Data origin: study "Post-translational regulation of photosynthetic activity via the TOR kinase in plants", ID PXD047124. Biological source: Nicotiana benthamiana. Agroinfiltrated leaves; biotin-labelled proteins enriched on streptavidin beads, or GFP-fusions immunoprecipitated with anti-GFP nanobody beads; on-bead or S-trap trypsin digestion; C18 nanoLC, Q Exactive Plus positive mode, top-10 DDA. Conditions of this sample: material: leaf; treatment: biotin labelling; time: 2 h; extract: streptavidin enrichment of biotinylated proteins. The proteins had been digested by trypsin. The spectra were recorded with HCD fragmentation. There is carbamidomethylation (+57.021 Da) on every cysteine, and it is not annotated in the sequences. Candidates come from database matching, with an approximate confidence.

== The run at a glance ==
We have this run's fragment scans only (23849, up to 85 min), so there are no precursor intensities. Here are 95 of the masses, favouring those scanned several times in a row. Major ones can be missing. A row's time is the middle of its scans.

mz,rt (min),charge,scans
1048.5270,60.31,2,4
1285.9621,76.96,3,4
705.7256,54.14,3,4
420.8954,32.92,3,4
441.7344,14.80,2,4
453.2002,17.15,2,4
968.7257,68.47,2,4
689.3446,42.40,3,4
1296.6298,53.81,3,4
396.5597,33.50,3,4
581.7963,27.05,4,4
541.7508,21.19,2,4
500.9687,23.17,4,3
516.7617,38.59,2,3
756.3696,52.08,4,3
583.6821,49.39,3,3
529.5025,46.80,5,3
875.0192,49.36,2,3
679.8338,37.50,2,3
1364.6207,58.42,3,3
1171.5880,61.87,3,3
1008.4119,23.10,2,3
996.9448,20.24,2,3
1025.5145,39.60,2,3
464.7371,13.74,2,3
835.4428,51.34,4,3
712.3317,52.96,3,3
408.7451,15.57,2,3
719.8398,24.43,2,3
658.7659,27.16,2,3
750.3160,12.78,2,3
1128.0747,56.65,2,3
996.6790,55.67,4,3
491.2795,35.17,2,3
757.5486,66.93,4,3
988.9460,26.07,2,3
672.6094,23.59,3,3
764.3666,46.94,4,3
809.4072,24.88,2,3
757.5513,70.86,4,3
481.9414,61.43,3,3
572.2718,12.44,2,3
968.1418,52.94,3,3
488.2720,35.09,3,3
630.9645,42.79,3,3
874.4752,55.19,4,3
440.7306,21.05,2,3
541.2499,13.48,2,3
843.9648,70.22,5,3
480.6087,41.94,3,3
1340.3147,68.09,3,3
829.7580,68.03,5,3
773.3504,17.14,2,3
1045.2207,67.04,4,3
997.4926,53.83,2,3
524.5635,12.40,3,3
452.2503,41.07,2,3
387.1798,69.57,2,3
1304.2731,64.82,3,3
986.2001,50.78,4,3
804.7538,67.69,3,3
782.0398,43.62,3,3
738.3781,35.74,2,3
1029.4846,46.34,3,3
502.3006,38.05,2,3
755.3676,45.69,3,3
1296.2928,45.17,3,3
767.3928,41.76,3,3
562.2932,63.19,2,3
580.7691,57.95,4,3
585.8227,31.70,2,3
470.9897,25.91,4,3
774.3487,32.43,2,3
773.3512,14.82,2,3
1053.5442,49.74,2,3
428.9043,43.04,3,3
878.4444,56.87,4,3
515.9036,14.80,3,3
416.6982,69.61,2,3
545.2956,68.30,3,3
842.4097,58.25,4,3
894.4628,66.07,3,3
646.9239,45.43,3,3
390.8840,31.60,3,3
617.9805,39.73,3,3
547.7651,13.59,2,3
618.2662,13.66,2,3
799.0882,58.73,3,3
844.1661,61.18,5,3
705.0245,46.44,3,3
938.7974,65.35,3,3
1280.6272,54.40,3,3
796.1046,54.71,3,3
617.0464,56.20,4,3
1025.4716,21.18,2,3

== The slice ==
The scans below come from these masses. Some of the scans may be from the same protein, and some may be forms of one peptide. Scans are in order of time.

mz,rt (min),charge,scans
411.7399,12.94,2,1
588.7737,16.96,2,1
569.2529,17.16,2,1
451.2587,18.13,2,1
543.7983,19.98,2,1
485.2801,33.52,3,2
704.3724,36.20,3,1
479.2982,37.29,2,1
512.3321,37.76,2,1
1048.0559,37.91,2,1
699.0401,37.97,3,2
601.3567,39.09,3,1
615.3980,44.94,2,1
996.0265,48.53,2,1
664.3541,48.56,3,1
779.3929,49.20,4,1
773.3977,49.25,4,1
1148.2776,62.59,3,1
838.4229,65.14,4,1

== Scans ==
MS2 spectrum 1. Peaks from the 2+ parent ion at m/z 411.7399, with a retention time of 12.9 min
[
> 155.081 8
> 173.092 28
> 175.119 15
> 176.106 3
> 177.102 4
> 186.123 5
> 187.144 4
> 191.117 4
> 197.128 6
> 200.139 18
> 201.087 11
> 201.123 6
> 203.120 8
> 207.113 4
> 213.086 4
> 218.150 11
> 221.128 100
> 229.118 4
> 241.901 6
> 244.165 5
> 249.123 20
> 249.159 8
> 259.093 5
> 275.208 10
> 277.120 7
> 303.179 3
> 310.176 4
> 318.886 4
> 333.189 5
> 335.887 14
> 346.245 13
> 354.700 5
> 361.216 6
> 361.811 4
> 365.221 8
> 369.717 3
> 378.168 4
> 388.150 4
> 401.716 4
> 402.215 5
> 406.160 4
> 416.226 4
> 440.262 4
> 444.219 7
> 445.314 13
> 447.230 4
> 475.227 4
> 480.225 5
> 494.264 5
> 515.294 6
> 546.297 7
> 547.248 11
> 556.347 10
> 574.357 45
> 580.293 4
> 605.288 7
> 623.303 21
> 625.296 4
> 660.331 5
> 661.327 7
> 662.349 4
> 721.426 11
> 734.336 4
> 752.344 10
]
Candidates, best first:
1. TFEVAKK 0.95
Protein: a variant or close relative of Fructose-bisphosphate aldolase (LOC104238386, A0A1U7XN34, Nicotiana sylvestris)
Peaks accounted for:
* 221.128 = a2
* 249.123 = b2
* 275.208 = y2
* 346.245 = y3
* 361.216 = y6^2
* 378.168 = b3
* 445.314 = y4
* 556.347 = y5-H2O
* 574.357 = y5
* 721.426 = y6

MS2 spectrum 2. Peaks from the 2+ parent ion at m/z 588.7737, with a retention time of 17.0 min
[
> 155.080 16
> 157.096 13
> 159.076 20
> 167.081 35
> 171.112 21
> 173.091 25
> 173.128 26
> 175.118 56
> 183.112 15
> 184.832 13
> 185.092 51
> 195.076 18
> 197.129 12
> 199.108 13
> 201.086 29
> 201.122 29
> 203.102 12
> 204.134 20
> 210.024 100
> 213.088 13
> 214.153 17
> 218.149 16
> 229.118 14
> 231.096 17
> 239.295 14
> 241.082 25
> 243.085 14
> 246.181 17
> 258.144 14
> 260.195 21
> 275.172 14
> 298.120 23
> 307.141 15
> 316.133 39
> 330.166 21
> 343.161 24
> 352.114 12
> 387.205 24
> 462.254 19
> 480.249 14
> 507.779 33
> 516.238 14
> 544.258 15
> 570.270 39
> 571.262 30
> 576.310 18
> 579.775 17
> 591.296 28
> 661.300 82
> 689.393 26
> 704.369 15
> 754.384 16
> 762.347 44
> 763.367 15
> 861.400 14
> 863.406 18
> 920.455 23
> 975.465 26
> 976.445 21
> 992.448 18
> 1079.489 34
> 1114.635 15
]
Candidates, best first:
1. PSMVTPGAECK 0.99
Protein: Fructose-bisphosphate aldolase (LOC104238386, A0A1U7XN34, Nicotiana sylvestris)
Peaks accounted for:
* 157.096 = a2
* 167.081 = b2-H2O
* 185.092 = b2
* 298.120 = b3-H2O
* 307.141 = y2
* 316.133 = b3
* 579.775 = prec-H2O^2
* 661.300 = y6
* 762.347 = y7
* 861.400 = y8
* 992.448 = y9
* 1079.489 = y10

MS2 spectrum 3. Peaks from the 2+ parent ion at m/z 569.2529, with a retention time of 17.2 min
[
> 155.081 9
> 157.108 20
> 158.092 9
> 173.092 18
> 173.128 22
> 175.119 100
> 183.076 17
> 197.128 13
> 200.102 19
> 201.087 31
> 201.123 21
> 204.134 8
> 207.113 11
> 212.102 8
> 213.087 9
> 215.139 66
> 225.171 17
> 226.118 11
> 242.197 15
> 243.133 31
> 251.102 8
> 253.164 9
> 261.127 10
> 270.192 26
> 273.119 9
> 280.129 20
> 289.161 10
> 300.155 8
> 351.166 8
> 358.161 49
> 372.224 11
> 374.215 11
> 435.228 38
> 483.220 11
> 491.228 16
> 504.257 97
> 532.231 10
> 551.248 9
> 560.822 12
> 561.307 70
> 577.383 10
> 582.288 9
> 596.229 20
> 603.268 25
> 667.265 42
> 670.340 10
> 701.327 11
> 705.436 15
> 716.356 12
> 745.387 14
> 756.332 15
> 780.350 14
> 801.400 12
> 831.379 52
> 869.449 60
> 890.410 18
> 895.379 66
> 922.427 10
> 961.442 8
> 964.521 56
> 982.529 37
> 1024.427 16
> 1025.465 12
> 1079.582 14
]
Candidates, best first:
1. LEDLACM[Oxidation]NR 0.99
Protein: Protein TIC 214 (TIC214, Q3C1P6, Nicotiana sylvestris)
Peaks accounted for:
* 157.108 = y1-H2O
* 158.092 = y1-NH3
* 175.119 = y1
* 215.139 = a2
* 243.133 = b2
* 289.161 = y2
* 300.155 = internal DLA
* 358.161 = b3
* 532.231 = y4-CH4SO
* 596.229 = y4
* 603.268 = y5-CH4SO
* 667.265 = y5
* 716.356 = y6-CH4SO
* 780.350 = y6
* 831.379 = y7-CH4SO
* 895.379 = y7
* 1024.427 = y8
Another precursor seems to contribute: RLPPIQSGDR (2+, m/z 569.82): b2 270.192, b5 577.383, b6 705.436, y8 869.449, b9 964.521, y9 982.529

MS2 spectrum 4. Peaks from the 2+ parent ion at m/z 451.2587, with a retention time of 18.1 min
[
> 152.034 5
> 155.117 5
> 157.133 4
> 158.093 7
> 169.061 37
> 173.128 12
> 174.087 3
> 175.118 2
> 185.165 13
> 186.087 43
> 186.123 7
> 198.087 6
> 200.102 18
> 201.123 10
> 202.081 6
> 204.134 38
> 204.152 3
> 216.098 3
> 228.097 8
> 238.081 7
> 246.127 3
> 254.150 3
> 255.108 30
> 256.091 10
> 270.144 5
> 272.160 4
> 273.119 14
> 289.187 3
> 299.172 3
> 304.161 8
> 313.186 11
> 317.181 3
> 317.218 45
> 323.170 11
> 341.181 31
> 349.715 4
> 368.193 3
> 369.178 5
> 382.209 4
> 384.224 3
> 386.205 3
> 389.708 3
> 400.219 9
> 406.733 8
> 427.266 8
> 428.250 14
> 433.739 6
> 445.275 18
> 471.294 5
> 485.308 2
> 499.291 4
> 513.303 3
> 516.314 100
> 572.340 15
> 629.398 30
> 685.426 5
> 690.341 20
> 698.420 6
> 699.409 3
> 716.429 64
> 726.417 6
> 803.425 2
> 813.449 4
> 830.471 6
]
Candidates, best first:
1. ANSLAQLGK 0.99
Protein: Fructose-bisphosphate aldolase (LOC104238386, A0A1U7XN34, Nicotiana sylvestris)
Peaks accounted for:
* 158.093 = a2
* 169.061 = b2-NH3
* 173.128 = internal SL-CO
* 174.087 = internal NS-CO
* 186.087 = b2
* 186.123 = y2-H2O
* 200.102 = internal AQ
* 201.123 = internal SL
* 202.081 = internal NS
* 204.134 = y2
* 254.150 = internal SLA-H2O
* 255.108 = b3-H2O
* 256.091 = b3-NH3
* 272.160 = internal SLA
* 273.119 = b3
* 299.172 = internal QLG
* 313.186 = internal LAQ
* 317.218 = y3
* 349.715 = y7-H2O^2
* 368.193 = b4-H2O
* 369.178 = b4-NH3
* 386.205 = b4
* 400.219 = internal SLAQ
* 406.733 = y8-H2O^2
* 427.266 = y4-H2O
* 428.250 = y4-NH3
* 445.275 = y4
* 499.291 = y5-NH3
* 516.314 = y5
* 629.398 = y6
* 698.420 = y7-H2O
* 699.409 = y7-NH3
* 716.429 = y7
* 813.449 = y8-NH3
* 830.471 = y8

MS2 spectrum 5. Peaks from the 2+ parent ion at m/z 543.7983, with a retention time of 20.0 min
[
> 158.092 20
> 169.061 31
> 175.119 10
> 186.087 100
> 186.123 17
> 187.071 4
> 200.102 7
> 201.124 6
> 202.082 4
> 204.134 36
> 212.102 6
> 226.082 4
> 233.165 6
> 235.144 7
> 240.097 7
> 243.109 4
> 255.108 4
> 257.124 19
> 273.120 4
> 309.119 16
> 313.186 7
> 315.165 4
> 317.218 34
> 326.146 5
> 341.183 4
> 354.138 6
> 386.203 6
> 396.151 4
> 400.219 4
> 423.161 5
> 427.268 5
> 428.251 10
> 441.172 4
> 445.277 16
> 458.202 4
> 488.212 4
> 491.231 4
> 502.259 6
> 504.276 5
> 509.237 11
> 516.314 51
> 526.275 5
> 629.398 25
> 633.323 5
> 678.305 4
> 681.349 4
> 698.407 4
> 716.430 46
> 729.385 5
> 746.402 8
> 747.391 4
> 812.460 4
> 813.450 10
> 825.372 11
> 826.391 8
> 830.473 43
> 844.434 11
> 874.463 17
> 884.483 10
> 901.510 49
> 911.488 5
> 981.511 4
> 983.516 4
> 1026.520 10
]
Relative to scan 4, the neutral mass is about 185.08 Da heavier. Shared peaks include scan 4's b2, y2, y3, y4, y5, y6, y7 and y8. Shifted by that mass: that scan's b3 to 458.202 (b5 here).
Candidates, best first:
1. ANANSLAQLGK 0.99
Protein: a variant or close relative of Fructose-bisphosphate aldolase (LOC104238386, A0A1U7XN34, Nicotiana sylvestris)
Peaks accounted for:
* 158.092 = a2
* 169.061 = b2-NH3
* 186.087 = b2
* 186.123 = y2-H2O
* 200.102 = internal AQ
* 201.124 = internal SL
* 202.082 = internal NS
* 204.134 = y2
* 240.097 = b3-NH3
* 255.108 = internal ANS-H2O
* 257.124 = b3
* 273.120 = internal ANS
* 313.186 = internal LAQ
* 315.165 = internal NSL
* 317.218 = y3
* 354.138 = b4-NH3
* 386.203 = internal ANSL
* 400.219 = internal SLAQ
* 427.268 = y4-H2O
* 428.251 = y4-NH3
* 441.172 = b5-NH3
* 445.277 = y4
* 458.202 = b5
* 516.314 = y5
* 629.398 = y6
* 716.430 = y7
* 812.460 = y8-H2O
* 813.450 = y8-NH3
* 830.473 = y8
* 884.483 = y9-NH3
* 901.510 = y9

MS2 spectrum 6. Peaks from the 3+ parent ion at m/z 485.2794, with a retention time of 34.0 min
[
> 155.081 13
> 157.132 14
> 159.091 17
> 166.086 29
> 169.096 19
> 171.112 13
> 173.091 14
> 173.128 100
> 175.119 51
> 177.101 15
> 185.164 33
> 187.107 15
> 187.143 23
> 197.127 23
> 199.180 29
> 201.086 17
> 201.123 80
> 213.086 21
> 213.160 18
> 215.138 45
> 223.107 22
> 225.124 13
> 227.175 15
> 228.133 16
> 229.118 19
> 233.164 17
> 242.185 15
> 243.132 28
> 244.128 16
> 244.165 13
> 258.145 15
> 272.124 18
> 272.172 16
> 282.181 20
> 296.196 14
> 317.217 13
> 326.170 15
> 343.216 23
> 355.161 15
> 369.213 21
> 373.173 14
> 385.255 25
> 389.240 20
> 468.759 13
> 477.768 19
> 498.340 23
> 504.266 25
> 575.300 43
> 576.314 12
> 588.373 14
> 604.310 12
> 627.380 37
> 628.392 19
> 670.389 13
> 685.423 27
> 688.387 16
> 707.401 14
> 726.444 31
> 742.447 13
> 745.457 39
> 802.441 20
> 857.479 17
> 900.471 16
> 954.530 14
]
Candidates, best first:
1. TVVSIPN[Deamidated]GPSALAVK 0.99
Protein: Fructose-bisphosphate aldolase (LOC104238386, A0A1U7XN34, Nicotiana sylvestris)
Peaks accounted for:
* 173.128 = a2
* 201.123 = b2
* 282.181 = b3-H2O
* 317.217 = y3
* 326.170 = internal IPN[Deamidated]
* 343.216 = y7^2
* 369.213 = b4-H2O
* 468.759 = y10-H2O^2
* 477.768 = y10^2
* 588.373 = y6
* 685.423 = y7
* 742.447 = y8
* 857.479 = y9
* 954.530 = y10

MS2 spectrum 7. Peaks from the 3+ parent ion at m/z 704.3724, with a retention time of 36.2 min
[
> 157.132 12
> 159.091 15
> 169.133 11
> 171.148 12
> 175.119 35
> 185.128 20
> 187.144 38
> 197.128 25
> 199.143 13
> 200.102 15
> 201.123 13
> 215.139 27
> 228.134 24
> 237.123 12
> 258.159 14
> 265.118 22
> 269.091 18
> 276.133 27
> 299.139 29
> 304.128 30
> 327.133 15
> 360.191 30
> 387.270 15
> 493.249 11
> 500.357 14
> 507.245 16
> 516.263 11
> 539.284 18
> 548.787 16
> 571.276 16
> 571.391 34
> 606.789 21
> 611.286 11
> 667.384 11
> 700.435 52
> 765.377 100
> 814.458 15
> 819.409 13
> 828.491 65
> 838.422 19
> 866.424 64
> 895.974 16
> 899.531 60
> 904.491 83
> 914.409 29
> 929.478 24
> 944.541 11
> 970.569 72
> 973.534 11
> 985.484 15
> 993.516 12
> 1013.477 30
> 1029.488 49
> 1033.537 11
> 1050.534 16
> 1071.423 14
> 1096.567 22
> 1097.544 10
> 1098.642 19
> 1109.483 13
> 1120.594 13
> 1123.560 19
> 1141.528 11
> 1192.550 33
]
Candidates, best first:
1. TW[Oxidation]GGRPENVQAAQEALLVR 0.75
Protein: a variant or close relative of Fructose-bisphosphate aldolase (LOC104238386, A0A1U7XN34, Nicotiana sylvestris), if the peptide is right
Peaks accounted for:
* 157.132 = internal AL-CO
* 159.091 = immonium W
* 175.119 = y1
* 185.128 = internal AL
* 200.102 = internal QA
* 228.134 = internal VQ
* 276.133 = a2
* 304.128 = b2
* 387.270 = y3
* 500.357 = y4
* 507.245 = b9^2
* 571.276 = b10^2
* 571.391 = y5
* 606.789 = b11^2
* 700.435 = y6
* 828.491 = y7
* 895.974 = y17-NH3^2
* 899.531 = y8
* 904.491 = y17^2
* 914.409 = b8
* 970.569 = y9
* 985.484 = a9
* 1013.477 = b9
* 1141.528 = b10

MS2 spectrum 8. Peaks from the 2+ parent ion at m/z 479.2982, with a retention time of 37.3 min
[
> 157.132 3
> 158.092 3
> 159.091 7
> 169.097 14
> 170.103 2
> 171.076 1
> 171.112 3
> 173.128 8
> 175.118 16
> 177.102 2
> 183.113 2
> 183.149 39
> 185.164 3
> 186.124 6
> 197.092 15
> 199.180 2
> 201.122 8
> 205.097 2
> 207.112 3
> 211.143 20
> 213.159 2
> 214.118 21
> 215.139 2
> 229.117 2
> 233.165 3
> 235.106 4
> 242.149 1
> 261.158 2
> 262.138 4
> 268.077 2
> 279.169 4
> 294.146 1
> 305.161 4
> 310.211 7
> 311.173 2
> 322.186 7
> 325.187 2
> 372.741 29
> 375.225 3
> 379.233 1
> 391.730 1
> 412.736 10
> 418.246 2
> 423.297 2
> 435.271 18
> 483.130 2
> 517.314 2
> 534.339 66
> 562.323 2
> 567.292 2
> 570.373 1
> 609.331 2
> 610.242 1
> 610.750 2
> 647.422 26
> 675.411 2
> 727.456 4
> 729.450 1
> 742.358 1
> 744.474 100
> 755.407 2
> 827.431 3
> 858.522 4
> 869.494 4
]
Candidates, best first:
1. VNPIVLFR 0.99
Protein: Protein TIC 214 (TIC214, Q3C1P6, Nicotiana sylvestris)
Peaks accounted for:
* 158.092 = y1-NH3
* 175.118 = y1
* 183.149 = internal PI-CO
* 185.164 = internal IV-CO
* 186.124 = a2
* 197.092 = b2-NH3
* 211.143 = internal PI
* 213.159 = internal IV
* 214.118 = b2
* 233.165 = internal LF-CO
* 261.158 = internal LF
* 294.146 = b3-NH3
* 305.161 = y2-NH3
* 310.211 = internal PIV
* 311.173 = b3
* 322.186 = y2
* 325.187 = internal NPI
* 372.741 = y6^2
* 418.246 = y3-NH3
* 423.297 = internal PIVL
* 435.271 = y3
* 517.314 = y4-NH3
* 534.339 = y4
* 647.422 = y5
* 744.474 = y6
* 858.522 = y7

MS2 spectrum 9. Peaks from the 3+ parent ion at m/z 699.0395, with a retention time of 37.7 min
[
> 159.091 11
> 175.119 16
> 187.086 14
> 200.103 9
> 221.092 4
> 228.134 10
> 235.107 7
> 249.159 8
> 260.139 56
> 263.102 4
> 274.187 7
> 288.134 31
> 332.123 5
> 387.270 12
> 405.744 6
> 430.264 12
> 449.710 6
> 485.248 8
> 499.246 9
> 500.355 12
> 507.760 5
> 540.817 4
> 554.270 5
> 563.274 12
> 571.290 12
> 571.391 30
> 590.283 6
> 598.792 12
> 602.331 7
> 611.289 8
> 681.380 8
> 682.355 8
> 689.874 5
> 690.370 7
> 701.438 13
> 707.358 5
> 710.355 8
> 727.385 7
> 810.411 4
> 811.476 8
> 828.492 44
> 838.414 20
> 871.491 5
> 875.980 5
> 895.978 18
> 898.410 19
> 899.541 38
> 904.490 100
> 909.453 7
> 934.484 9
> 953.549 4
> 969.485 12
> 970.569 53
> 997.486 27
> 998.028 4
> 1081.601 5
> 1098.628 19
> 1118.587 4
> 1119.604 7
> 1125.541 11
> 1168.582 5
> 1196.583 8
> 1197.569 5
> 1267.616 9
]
Candidates, best first:
1. TWGGRPENVQAAQEALLVR 0.99
Protein: a variant or close relative of Fructose-bisphosphate aldolase (LOC104238386, A0A1U7XN34, Nicotiana sylvestris)
Peaks accounted for:
* 159.091 = immonium W
* 175.119 = y1
* 200.103 = internal QA
* 228.134 = internal VQ
* 260.139 = a2
* 274.187 = y2
* 288.134 = b2
* 387.270 = y3
* 405.744 = y7-H2O^2
* 449.710 = b8^2
* 499.246 = b9^2
* 500.355 = y4
* 554.270 = b10-H2O^2
* 563.274 = b10^2
* 571.391 = y5
* 590.283 = b11-NH3^2
* 598.792 = b11^2
* 828.492 = y7
* 875.980 = y16^2
* 895.978 = y17-NH3^2
* 898.410 = b8
* 904.490 = y17^2
* 969.485 = a9
* 970.569 = y9
* 997.486 = b9
* 1081.601 = y10-NH3
* 1098.628 = y10
* 1125.541 = b10
* 1168.582 = a11
* 1196.583 = b11
* 1267.616 = b12

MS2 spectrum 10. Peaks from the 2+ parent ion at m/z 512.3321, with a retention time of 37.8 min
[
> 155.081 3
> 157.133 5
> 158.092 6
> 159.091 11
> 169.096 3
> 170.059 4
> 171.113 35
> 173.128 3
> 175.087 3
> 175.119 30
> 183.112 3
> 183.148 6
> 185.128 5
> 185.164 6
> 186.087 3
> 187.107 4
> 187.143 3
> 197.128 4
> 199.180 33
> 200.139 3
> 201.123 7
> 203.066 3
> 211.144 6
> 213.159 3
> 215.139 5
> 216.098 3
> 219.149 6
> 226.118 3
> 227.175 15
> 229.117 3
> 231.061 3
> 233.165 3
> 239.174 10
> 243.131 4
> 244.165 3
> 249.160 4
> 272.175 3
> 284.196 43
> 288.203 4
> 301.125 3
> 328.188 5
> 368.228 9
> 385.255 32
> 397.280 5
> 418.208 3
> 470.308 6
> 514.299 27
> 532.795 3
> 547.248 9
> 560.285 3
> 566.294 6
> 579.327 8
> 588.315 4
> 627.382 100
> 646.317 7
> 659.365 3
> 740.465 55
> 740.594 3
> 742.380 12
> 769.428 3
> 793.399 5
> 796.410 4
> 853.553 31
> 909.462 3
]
Candidates, best first:
1. GILIIEPIR 0.99
Protein: Protein TIC 214 (TIC214, Q3C1P6, Nicotiana sylvestris)
Peaks accounted for:
* 158.092 = y1-NH3
* 171.113 = b2
* 175.119 = y1
* 183.148 = internal PI-CO
* 199.180 = internal IL-CO
* 211.144 = internal PI
* 215.139 = internal IE-CO
* 227.175 = internal IL
* 243.131 = internal IE
* 284.196 = b3
* 288.203 = y2
* 368.228 = y3-NH3
* 385.255 = y3
* 397.280 = b4
* 514.299 = y4
* 627.382 = y5
* 740.465 = y6
* 853.553 = y7

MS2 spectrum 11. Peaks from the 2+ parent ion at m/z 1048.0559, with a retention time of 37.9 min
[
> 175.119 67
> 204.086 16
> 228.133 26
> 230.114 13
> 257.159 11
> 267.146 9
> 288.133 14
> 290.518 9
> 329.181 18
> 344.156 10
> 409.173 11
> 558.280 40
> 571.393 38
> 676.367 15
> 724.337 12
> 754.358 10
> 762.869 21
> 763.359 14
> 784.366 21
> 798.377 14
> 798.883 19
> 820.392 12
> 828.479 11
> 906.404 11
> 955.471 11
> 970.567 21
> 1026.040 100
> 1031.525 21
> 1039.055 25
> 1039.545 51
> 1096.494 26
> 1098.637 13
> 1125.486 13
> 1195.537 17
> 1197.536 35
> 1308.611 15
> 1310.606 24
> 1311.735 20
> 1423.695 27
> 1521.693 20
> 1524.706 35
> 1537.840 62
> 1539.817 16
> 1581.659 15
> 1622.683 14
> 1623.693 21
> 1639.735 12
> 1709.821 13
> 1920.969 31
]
Same neutral mass as scan 9, in a different charge state and at about the same time. Recurring here: that scan's b2, y1, y5, y7, y9 and y10.
Candidates, best first:
1. TWGGRPENVQAAQEALLVR 0.99
Protein: a variant or close relative of Fructose-bisphosphate aldolase (LOC104238386, A0A1U7XN34, Nicotiana sylvestris)
Peaks accounted for:
* 175.119 = y1
* 228.133 = internal VQ
* 257.159 = y2-NH3
* 288.133 = b2
* 558.280 = b5
* 571.393 = y5
* 754.358 = b14-NH3^2
* 762.869 = b14^2
* 784.366 = b7
* 798.377 = b15^2
* 798.883 = b15^2 13C
* 828.479 = y7
* 970.567 = y9
* 1039.055 = prec-H2O^2
* 1039.545 = prec-NH3^2
* 1098.637 = y10
* 1311.735 = y12
* 1524.706 = b14
* 1537.840 = y14
* 1920.969 = b18

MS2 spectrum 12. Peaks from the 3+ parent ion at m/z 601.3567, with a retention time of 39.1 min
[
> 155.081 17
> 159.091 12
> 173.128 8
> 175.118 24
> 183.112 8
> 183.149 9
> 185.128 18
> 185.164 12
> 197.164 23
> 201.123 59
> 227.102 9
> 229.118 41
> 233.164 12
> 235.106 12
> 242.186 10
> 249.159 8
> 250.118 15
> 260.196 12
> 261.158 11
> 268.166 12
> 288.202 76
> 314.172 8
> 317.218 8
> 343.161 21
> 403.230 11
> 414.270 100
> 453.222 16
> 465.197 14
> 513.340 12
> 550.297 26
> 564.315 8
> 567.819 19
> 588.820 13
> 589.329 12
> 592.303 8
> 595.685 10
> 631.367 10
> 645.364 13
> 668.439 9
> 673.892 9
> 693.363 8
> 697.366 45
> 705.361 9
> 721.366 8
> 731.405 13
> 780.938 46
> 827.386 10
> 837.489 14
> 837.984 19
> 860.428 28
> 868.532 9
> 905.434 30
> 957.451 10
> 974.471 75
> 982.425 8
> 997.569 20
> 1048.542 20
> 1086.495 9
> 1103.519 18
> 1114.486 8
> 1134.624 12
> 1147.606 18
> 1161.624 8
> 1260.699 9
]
Candidates, best first:
1. KIVDVLHEQNIVPGIK 0.99
Protein: Fructose-bisphosphate aldolase (LOC104238386, A0A1U7XN34, Nicotiana sylvestris)
Peaks accounted for:
* 242.186 = b2
* 260.196 = y2
* 268.166 = internal PGI
* 314.172 = internal VDV
* 317.218 = y3
* 414.270 = y4
* 513.340 = y5
* 567.819 = y10^2
* 588.820 = b10^2
* 595.685 = prec-NH3^3
* 645.364 = b11^2
* 668.439 = b6
* 673.892 = y12^2
* 731.405 = y13^2
* 780.938 = y14^2
* 837.489 = y15^2
* 837.984 = y15^2 13C
* 868.532 = y8
* 997.569 = y9
* 1134.624 = y10

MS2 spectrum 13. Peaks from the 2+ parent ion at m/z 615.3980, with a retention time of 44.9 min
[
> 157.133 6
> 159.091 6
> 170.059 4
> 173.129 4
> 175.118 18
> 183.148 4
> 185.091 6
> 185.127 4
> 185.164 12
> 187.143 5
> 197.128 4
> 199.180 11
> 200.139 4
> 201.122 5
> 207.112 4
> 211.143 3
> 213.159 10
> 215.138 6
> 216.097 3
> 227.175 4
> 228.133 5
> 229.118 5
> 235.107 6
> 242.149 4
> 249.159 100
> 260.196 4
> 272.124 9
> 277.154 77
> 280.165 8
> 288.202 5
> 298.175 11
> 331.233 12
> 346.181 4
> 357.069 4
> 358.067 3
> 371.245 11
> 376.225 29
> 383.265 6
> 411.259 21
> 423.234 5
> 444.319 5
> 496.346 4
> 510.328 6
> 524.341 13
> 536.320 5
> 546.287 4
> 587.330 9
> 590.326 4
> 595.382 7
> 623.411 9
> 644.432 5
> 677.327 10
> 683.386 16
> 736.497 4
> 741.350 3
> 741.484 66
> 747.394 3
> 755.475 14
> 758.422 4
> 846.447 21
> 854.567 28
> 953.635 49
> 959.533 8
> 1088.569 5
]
Candidates, best first:
1. YIVLPSLIIAK 0.99
Protein: Protein TIC 214 (TIC214, Q3C1P6, Nicotiana sylvestris)
Peaks accounted for:
* 157.133 = internal IA-CO
* 183.148 = internal LP-CO
* 185.091 = internal PS
* 185.127 = internal IA
* 185.164 = internal IV-CO
* 199.180 = internal LI-CO
* 200.139 = y2-H2O
* 201.122 = y2-NH3
* 211.143 = internal LP
* 213.159 = internal IV
* 227.175 = internal LI
* 249.159 = a2
* 277.154 = b2
* 280.165 = internal LPS-H2O
* 298.175 = internal LPS
* 331.233 = y3
* 371.245 = y7^2
* 376.225 = b3
* 411.259 = internal LPSL
* 444.319 = y4
* 524.341 = internal PSLII
* 595.382 = internal PSLIIA
* 644.432 = y6
* 741.484 = y7
* 854.567 = y8
* 953.635 = y9

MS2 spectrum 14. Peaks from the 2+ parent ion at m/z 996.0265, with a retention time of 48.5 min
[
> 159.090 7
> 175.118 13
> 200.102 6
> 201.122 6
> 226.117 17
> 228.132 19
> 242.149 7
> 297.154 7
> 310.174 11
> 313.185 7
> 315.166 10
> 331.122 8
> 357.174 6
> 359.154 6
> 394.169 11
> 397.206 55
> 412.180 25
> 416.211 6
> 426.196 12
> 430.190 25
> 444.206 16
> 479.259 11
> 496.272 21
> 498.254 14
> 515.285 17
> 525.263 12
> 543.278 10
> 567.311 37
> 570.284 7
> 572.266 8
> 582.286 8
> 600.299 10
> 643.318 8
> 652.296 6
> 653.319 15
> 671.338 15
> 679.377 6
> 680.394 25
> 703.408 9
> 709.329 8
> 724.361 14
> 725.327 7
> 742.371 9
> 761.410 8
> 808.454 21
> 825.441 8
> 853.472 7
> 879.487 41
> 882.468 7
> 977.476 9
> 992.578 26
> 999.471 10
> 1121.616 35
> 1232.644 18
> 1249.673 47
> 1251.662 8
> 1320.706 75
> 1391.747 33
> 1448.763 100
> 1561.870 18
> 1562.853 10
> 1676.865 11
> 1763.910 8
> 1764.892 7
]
Candidates, best first:
1. AGVSDLGAAQELAQLAVSYK 0.99
Protein: Protein TIC 62, chloroplastic (LOC104224400, A0A1U7WAS8, Nicotiana sylvestris)
Peaks accounted for:
* 200.102 = internal AQ
* 228.132 = b3
* 242.149 = internal QL
* 297.154 = b4-H2O
* 310.174 = y2
* 313.185 = internal LAQ
* 315.166 = b4
* 357.174 = internal DLGA
* 359.154 = internal GVSD
* 397.206 = y3
* 412.180 = b5-H2O
* 430.190 = b5
* 496.272 = y4
* 525.263 = b6-H2O
* 543.278 = b6
* 567.311 = y5
* 582.286 = b7-H2O
* 600.299 = b7
* 653.319 = b8-H2O
* 671.338 = b8
* 680.394 = y6
* 724.361 = b9-H2O
* 742.371 = b9
* 808.454 = y7
* 879.487 = y8
* 882.468 = y17^2
* 992.578 = y9
* 999.471 = b11
* 1121.616 = y10
* 1232.644 = y11-NH3
* 1249.673 = y11
* 1320.706 = y12
* 1391.747 = y13
* 1448.763 = y14
* 1561.870 = y15
* 1676.865 = y16
* 1763.910 = y17

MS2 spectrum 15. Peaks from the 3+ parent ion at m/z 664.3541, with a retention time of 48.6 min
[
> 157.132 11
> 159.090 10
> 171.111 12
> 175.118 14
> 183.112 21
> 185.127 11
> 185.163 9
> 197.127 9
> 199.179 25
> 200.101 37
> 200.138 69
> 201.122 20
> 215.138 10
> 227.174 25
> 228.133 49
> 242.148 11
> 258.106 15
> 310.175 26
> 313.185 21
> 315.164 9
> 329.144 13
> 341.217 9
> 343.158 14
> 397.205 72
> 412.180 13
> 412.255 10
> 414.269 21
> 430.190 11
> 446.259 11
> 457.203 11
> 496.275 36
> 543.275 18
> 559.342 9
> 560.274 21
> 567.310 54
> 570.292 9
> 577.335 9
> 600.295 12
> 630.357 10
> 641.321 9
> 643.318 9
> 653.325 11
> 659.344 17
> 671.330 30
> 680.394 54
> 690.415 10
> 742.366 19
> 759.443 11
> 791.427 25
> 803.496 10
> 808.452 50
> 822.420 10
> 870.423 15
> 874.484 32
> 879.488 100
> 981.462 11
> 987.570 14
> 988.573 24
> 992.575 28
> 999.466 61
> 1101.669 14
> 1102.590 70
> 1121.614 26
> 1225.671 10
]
The same neutral mass as scan 14, in a different charge state and at about the same time. Shared peaks include that scan's y3, y4, y5, y6, y7, y8, y9 and y10.
Candidates, best first:
1. AGVSDLGAAQELAQLAVSYK 0.99
Protein: Protein TIC 62, chloroplastic (LOC104224400, A0A1U7WAS8, Nicotiana sylvestris)
Peaks accounted for:
* 157.132 = internal LA-CO
* 171.111 = internal LG
* 185.127 = internal LA
* 200.101 = internal AQ
* 200.138 = a3
* 228.133 = b3
* 242.148 = internal QL
* 258.106 = internal QE
* 310.175 = y2
* 313.185 = internal LAQ
* 315.164 = b4
* 329.144 = internal AQE
* 397.205 = y3
* 412.180 = b5-H2O
* 412.255 = internal QLAV
* 430.190 = b5
* 496.275 = y4
* 543.275 = b6
* 567.310 = y5
* 600.295 = b7
* 653.325 = b8-H2O
* 671.330 = b8
* 680.394 = y6
* 742.366 = b9
* 791.427 = y7-NH3
* 808.452 = y7
* 870.423 = b10
* 879.488 = y8
* 981.462 = b11-H2O
* 992.575 = y9
* 999.466 = b11
* 1121.614 = y10

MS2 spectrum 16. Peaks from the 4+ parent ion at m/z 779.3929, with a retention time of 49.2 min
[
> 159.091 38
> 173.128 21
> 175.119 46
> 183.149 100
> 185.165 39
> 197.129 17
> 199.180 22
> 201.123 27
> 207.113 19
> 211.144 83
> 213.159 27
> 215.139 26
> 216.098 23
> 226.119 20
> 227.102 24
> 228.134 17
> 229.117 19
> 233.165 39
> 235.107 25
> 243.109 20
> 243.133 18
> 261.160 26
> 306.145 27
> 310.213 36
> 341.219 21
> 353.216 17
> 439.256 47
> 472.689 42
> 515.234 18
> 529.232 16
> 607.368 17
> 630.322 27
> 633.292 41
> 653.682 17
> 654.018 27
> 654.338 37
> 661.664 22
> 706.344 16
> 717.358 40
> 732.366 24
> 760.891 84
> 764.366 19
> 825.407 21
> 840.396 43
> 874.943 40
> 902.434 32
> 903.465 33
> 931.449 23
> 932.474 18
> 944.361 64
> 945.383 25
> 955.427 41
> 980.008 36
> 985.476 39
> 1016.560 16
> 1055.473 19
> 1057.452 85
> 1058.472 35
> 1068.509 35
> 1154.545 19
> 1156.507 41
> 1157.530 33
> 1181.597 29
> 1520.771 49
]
Candidates, best first:
1. YAAISQDNGLVPIVEPEILLDGEHNIDR plus an aluminium ion in place of three protons (+23.958 Da), site not determined 0.90
Protein: Fructose-bisphosphate aldolase (LOC104238386, A0A1U7XN34, Nicotiana sylvestris)
Peaks accounted for:
* 175.119 = y1
* 207.113 = a2
* 235.107 = b2
* 306.145 = b3
* 310.213 = internal LVP
* 439.256 = internal PIVE
* 653.682 = y17^3
* 654.018 = y17^3 13C
* 654.338 = y5
* 760.891 = y13^2
* 825.407 = y14^2
* 840.396 = y7
* 874.943 = y15^2
* 944.361 = b9
* 955.427 = y8
* 980.008 = y17^2
* 1057.452 = b10
* 1068.509 = y9
* 1156.507 = b11
* 1181.597 = y10
* 1520.771 = y13

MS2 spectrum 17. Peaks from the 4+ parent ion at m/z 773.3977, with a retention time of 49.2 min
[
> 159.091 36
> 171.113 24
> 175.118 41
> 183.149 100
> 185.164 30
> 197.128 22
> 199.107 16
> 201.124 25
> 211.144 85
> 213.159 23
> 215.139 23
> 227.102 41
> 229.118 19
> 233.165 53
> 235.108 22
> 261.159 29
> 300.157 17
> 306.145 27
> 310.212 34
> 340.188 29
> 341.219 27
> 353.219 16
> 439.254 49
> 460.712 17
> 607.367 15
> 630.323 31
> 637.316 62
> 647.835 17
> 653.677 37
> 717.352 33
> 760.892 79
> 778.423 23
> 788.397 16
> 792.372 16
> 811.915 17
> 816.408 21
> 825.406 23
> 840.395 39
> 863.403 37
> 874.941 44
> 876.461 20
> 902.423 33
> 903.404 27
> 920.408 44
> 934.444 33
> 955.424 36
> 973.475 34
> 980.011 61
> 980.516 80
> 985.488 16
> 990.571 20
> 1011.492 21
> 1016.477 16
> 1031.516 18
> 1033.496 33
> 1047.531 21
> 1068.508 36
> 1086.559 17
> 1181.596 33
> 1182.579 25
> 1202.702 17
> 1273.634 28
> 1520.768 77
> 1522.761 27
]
Against scan 16, the neutral mass is about 23.98 Da lighter. The peaks in common include scan 16's y9, y10, y13, y13^2, y14^2, y15^2, y17^2 and y17^3.
Candidates, best first:
1. YAAISQDNGLVPIVEPEILLDGEHNIDR 0.99
Protein: Fructose-bisphosphate aldolase (LOC104238386, A0A1U7XN34, Nicotiana sylvestris)
Peaks accounted for:
* 175.118 = y1
* 235.108 = b2
* 306.145 = b3
* 310.212 = internal LVP
* 340.188 = internal PEI
* 439.254 = internal PIVE
* 647.835 = y11^2
* 653.677 = y17^3
* 760.892 = y13^2
* 816.408 = y14-H2O^2
* 825.406 = y14^2
* 840.395 = y7
* 874.941 = y15^2
* 920.408 = b9
* 955.424 = y8
* 980.011 = y17^2
* 980.516 = y17^2 13C
* 1016.477 = b10-NH3
* 1033.496 = b10
* 1068.508 = y9
* 1181.596 = y10
* 1520.768 = y13

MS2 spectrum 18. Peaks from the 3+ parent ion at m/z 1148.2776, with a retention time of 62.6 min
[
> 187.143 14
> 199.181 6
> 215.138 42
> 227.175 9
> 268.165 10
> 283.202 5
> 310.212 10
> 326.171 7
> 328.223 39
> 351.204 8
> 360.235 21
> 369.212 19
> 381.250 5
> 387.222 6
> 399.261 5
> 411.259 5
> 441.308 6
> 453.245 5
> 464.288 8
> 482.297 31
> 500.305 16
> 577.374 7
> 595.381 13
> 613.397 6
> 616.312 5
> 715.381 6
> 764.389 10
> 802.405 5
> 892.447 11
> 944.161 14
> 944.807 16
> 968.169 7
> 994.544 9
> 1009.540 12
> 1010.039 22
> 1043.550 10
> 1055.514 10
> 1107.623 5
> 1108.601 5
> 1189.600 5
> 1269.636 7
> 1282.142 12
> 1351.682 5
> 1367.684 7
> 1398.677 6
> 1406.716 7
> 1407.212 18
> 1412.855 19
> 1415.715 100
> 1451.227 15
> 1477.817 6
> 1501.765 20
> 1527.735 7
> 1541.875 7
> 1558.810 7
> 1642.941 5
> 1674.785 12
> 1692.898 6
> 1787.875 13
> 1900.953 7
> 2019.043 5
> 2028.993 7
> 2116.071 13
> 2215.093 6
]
Candidates, best first:
1. TLLITAPGLGQYVSGAILFEETLYQSTTDGRK 0.99
Protein: a variant or close relative of Fructose-bisphosphate aldolase (LOC104238386, A0A1U7XN34, Nicotiana sylvestris)
Peaks accounted for:
* 187.143 = a2
* 199.181 = internal LL-CO
* 215.138 = b2
* 227.175 = internal LL
* 268.165 = internal PGL
* 310.212 = b3-H2O
* 328.223 = b3
* 360.235 = y3
* 399.261 = internal LITA
* 441.308 = b4
* 453.245 = internal PGLGQ
* 595.381 = b6-H2O
* 613.397 = b6
* 616.312 = internal PGLGQY
* 764.389 = y7
* 892.447 = y8
* 1055.514 = y9
* 1189.600 = y21^2
* 1269.636 = y11
* 1282.142 = y23^2
* 1398.677 = y12
* 1406.716 = y26-H2O^2
* 1407.212 = y26-NH3^2
* 1415.715 = y26^2
* 1451.227 = y27^2
* 1501.765 = y28^2
* 1527.735 = y13
* 1674.785 = y14
* 1787.875 = y15
* 1900.953 = y16
* 2028.993 = y18
* 2116.071 = y19
* 2215.093 = y20

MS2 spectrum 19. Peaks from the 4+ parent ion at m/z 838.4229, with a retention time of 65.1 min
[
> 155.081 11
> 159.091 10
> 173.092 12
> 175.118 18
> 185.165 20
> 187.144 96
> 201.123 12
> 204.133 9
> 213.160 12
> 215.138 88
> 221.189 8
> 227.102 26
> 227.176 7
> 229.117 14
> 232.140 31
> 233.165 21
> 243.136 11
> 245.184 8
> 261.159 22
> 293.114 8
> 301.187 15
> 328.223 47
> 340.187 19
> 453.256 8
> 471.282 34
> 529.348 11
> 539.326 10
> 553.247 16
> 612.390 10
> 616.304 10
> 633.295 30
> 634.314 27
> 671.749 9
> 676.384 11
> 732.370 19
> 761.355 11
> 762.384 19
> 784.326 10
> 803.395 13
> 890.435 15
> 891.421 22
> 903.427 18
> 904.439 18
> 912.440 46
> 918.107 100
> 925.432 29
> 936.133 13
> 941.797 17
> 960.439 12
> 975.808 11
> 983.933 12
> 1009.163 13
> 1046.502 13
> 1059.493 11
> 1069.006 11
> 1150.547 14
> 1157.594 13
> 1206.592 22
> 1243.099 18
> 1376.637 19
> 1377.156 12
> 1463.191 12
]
Candidates, best first:
1. TLLVTAPGLGQYISGAILFEETLYQSTVDGR and a calcium ion in place of two protons (+37.947 Da), position not fixed by the fragments 0.40
Protein: a variant or close relative of Fructose-bisphosphate aldolase (LOC104238386, A0A1U7XN34, Nicotiana sylvestris), if the peptide is right
Peaks accounted for:
* 175.118 = y1
* 187.144 = a2
* 215.138 = b2
* 232.140 = y2
* 328.223 = b3
* 616.304 = y6-H2O
* 634.314 = y6
* 762.384 = y7
* 925.432 = y8
* 960.439 = y17-NH3^2
* 1069.006 = y19^2
* 1150.547 = y20^2
* 1243.099 = y22^2
* 1376.637 = y25^2

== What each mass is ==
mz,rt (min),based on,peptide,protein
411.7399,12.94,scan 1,TFEVAKK,a variant or close relative of Fructose-bisphosphate aldolase (A0A1U7XN34)
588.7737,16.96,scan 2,PSMVTPGAECK,Fructose-bisphosphate aldolase (A0A1U7XN34)
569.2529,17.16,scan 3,LEDLACM[Oxidation]NR,TIC214
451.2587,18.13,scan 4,ANSLAQLGK,Fructose-bisphosphate aldolase (A0A1U7XN34)
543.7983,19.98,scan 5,ANANSLAQLGK,a variant or close relative of Fructose-bisphosphate aldolase (A0A1U7XN34)
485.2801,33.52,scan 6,TVVSIPN[Deamidated]GPSALAVK,Fructose-bisphosphate aldolase (A0A1U7XN34)
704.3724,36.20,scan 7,TW[Oxidation]GGRPENVQAAQEALLVR (uncertain),"a variant or close relative of Fructose-bisphosphate aldolase (A0A1U7XN34), if the peptide is right"
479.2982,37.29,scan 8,VNPIVLFR,TIC214
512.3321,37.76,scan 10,GILIIEPIR,TIC214
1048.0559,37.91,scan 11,TWGGRPENVQAAQEALLVR,a variant or close relative of Fructose-bisphosphate aldolase (A0A1U7XN34)
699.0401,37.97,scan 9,TWGGRPENVQAAQEALLVR,a variant or close relative of Fructose-bisphosphate aldolase (A0A1U7XN34)
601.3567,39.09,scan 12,KIVDVLHEQNIVPGIK,Fructose-bisphosphate aldolase (A0A1U7XN34)
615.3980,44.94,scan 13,YIVLPSLIIAK,TIC214
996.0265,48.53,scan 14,AGVSDLGAAQELAQLAVSYK,"Protein TIC 62, chloroplastic (A0A1U7WAS8)"
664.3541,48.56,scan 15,AGVSDLGAAQELAQLAVSYK,"Protein TIC 62, chloroplastic (A0A1U7WAS8)"
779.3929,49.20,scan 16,"YAAISQDNGLVPIVEPEILLDGEHNIDR plus an aluminium ion in place of three protons (+23.958 Da), site not determined",Fructose-bisphosphate aldolase (A0A1U7XN34)
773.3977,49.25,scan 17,YAAISQDNGLVPIVEPEILLDGEHNIDR,Fructose-bisphosphate aldolase (A0A1U7XN34)
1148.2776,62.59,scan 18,TLLITAPGLGQYVSGAILFEETLYQSTTDGRK,a variant or close relative of Fructose-bisphosphate aldolase (A0A1U7XN34)
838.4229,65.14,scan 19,TLLVTAPGLGQYISGAILFEETLYQSTVDGR with a calcium ion in place of two protons (+37.947 Da); the site is not settled (only a guess),"a variant or close relative of Fructose-bisphosphate aldolase (A0A1U7XN34), if the peptide is right"

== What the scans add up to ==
- Scans 1, 2, 4, 5, 6, 9, 11, 12, 16, 17 and 18: 9 peptides of Fructose-bisphosphate aldolase (LOC104238386, A0A1U7XN34, Nicotiana sylvestris) or of its close relatives. Scans 7 and 19 may belong here too.
- Scans 3, 8, 10 and 13: 4 peptides of Protein TIC 214 (TIC214, Q3C1P6, Nicotiana sylvestris). These scans cover residues 852-862, 1030-1037, 1723-1731 and 1868-1876 of its 1901 residues.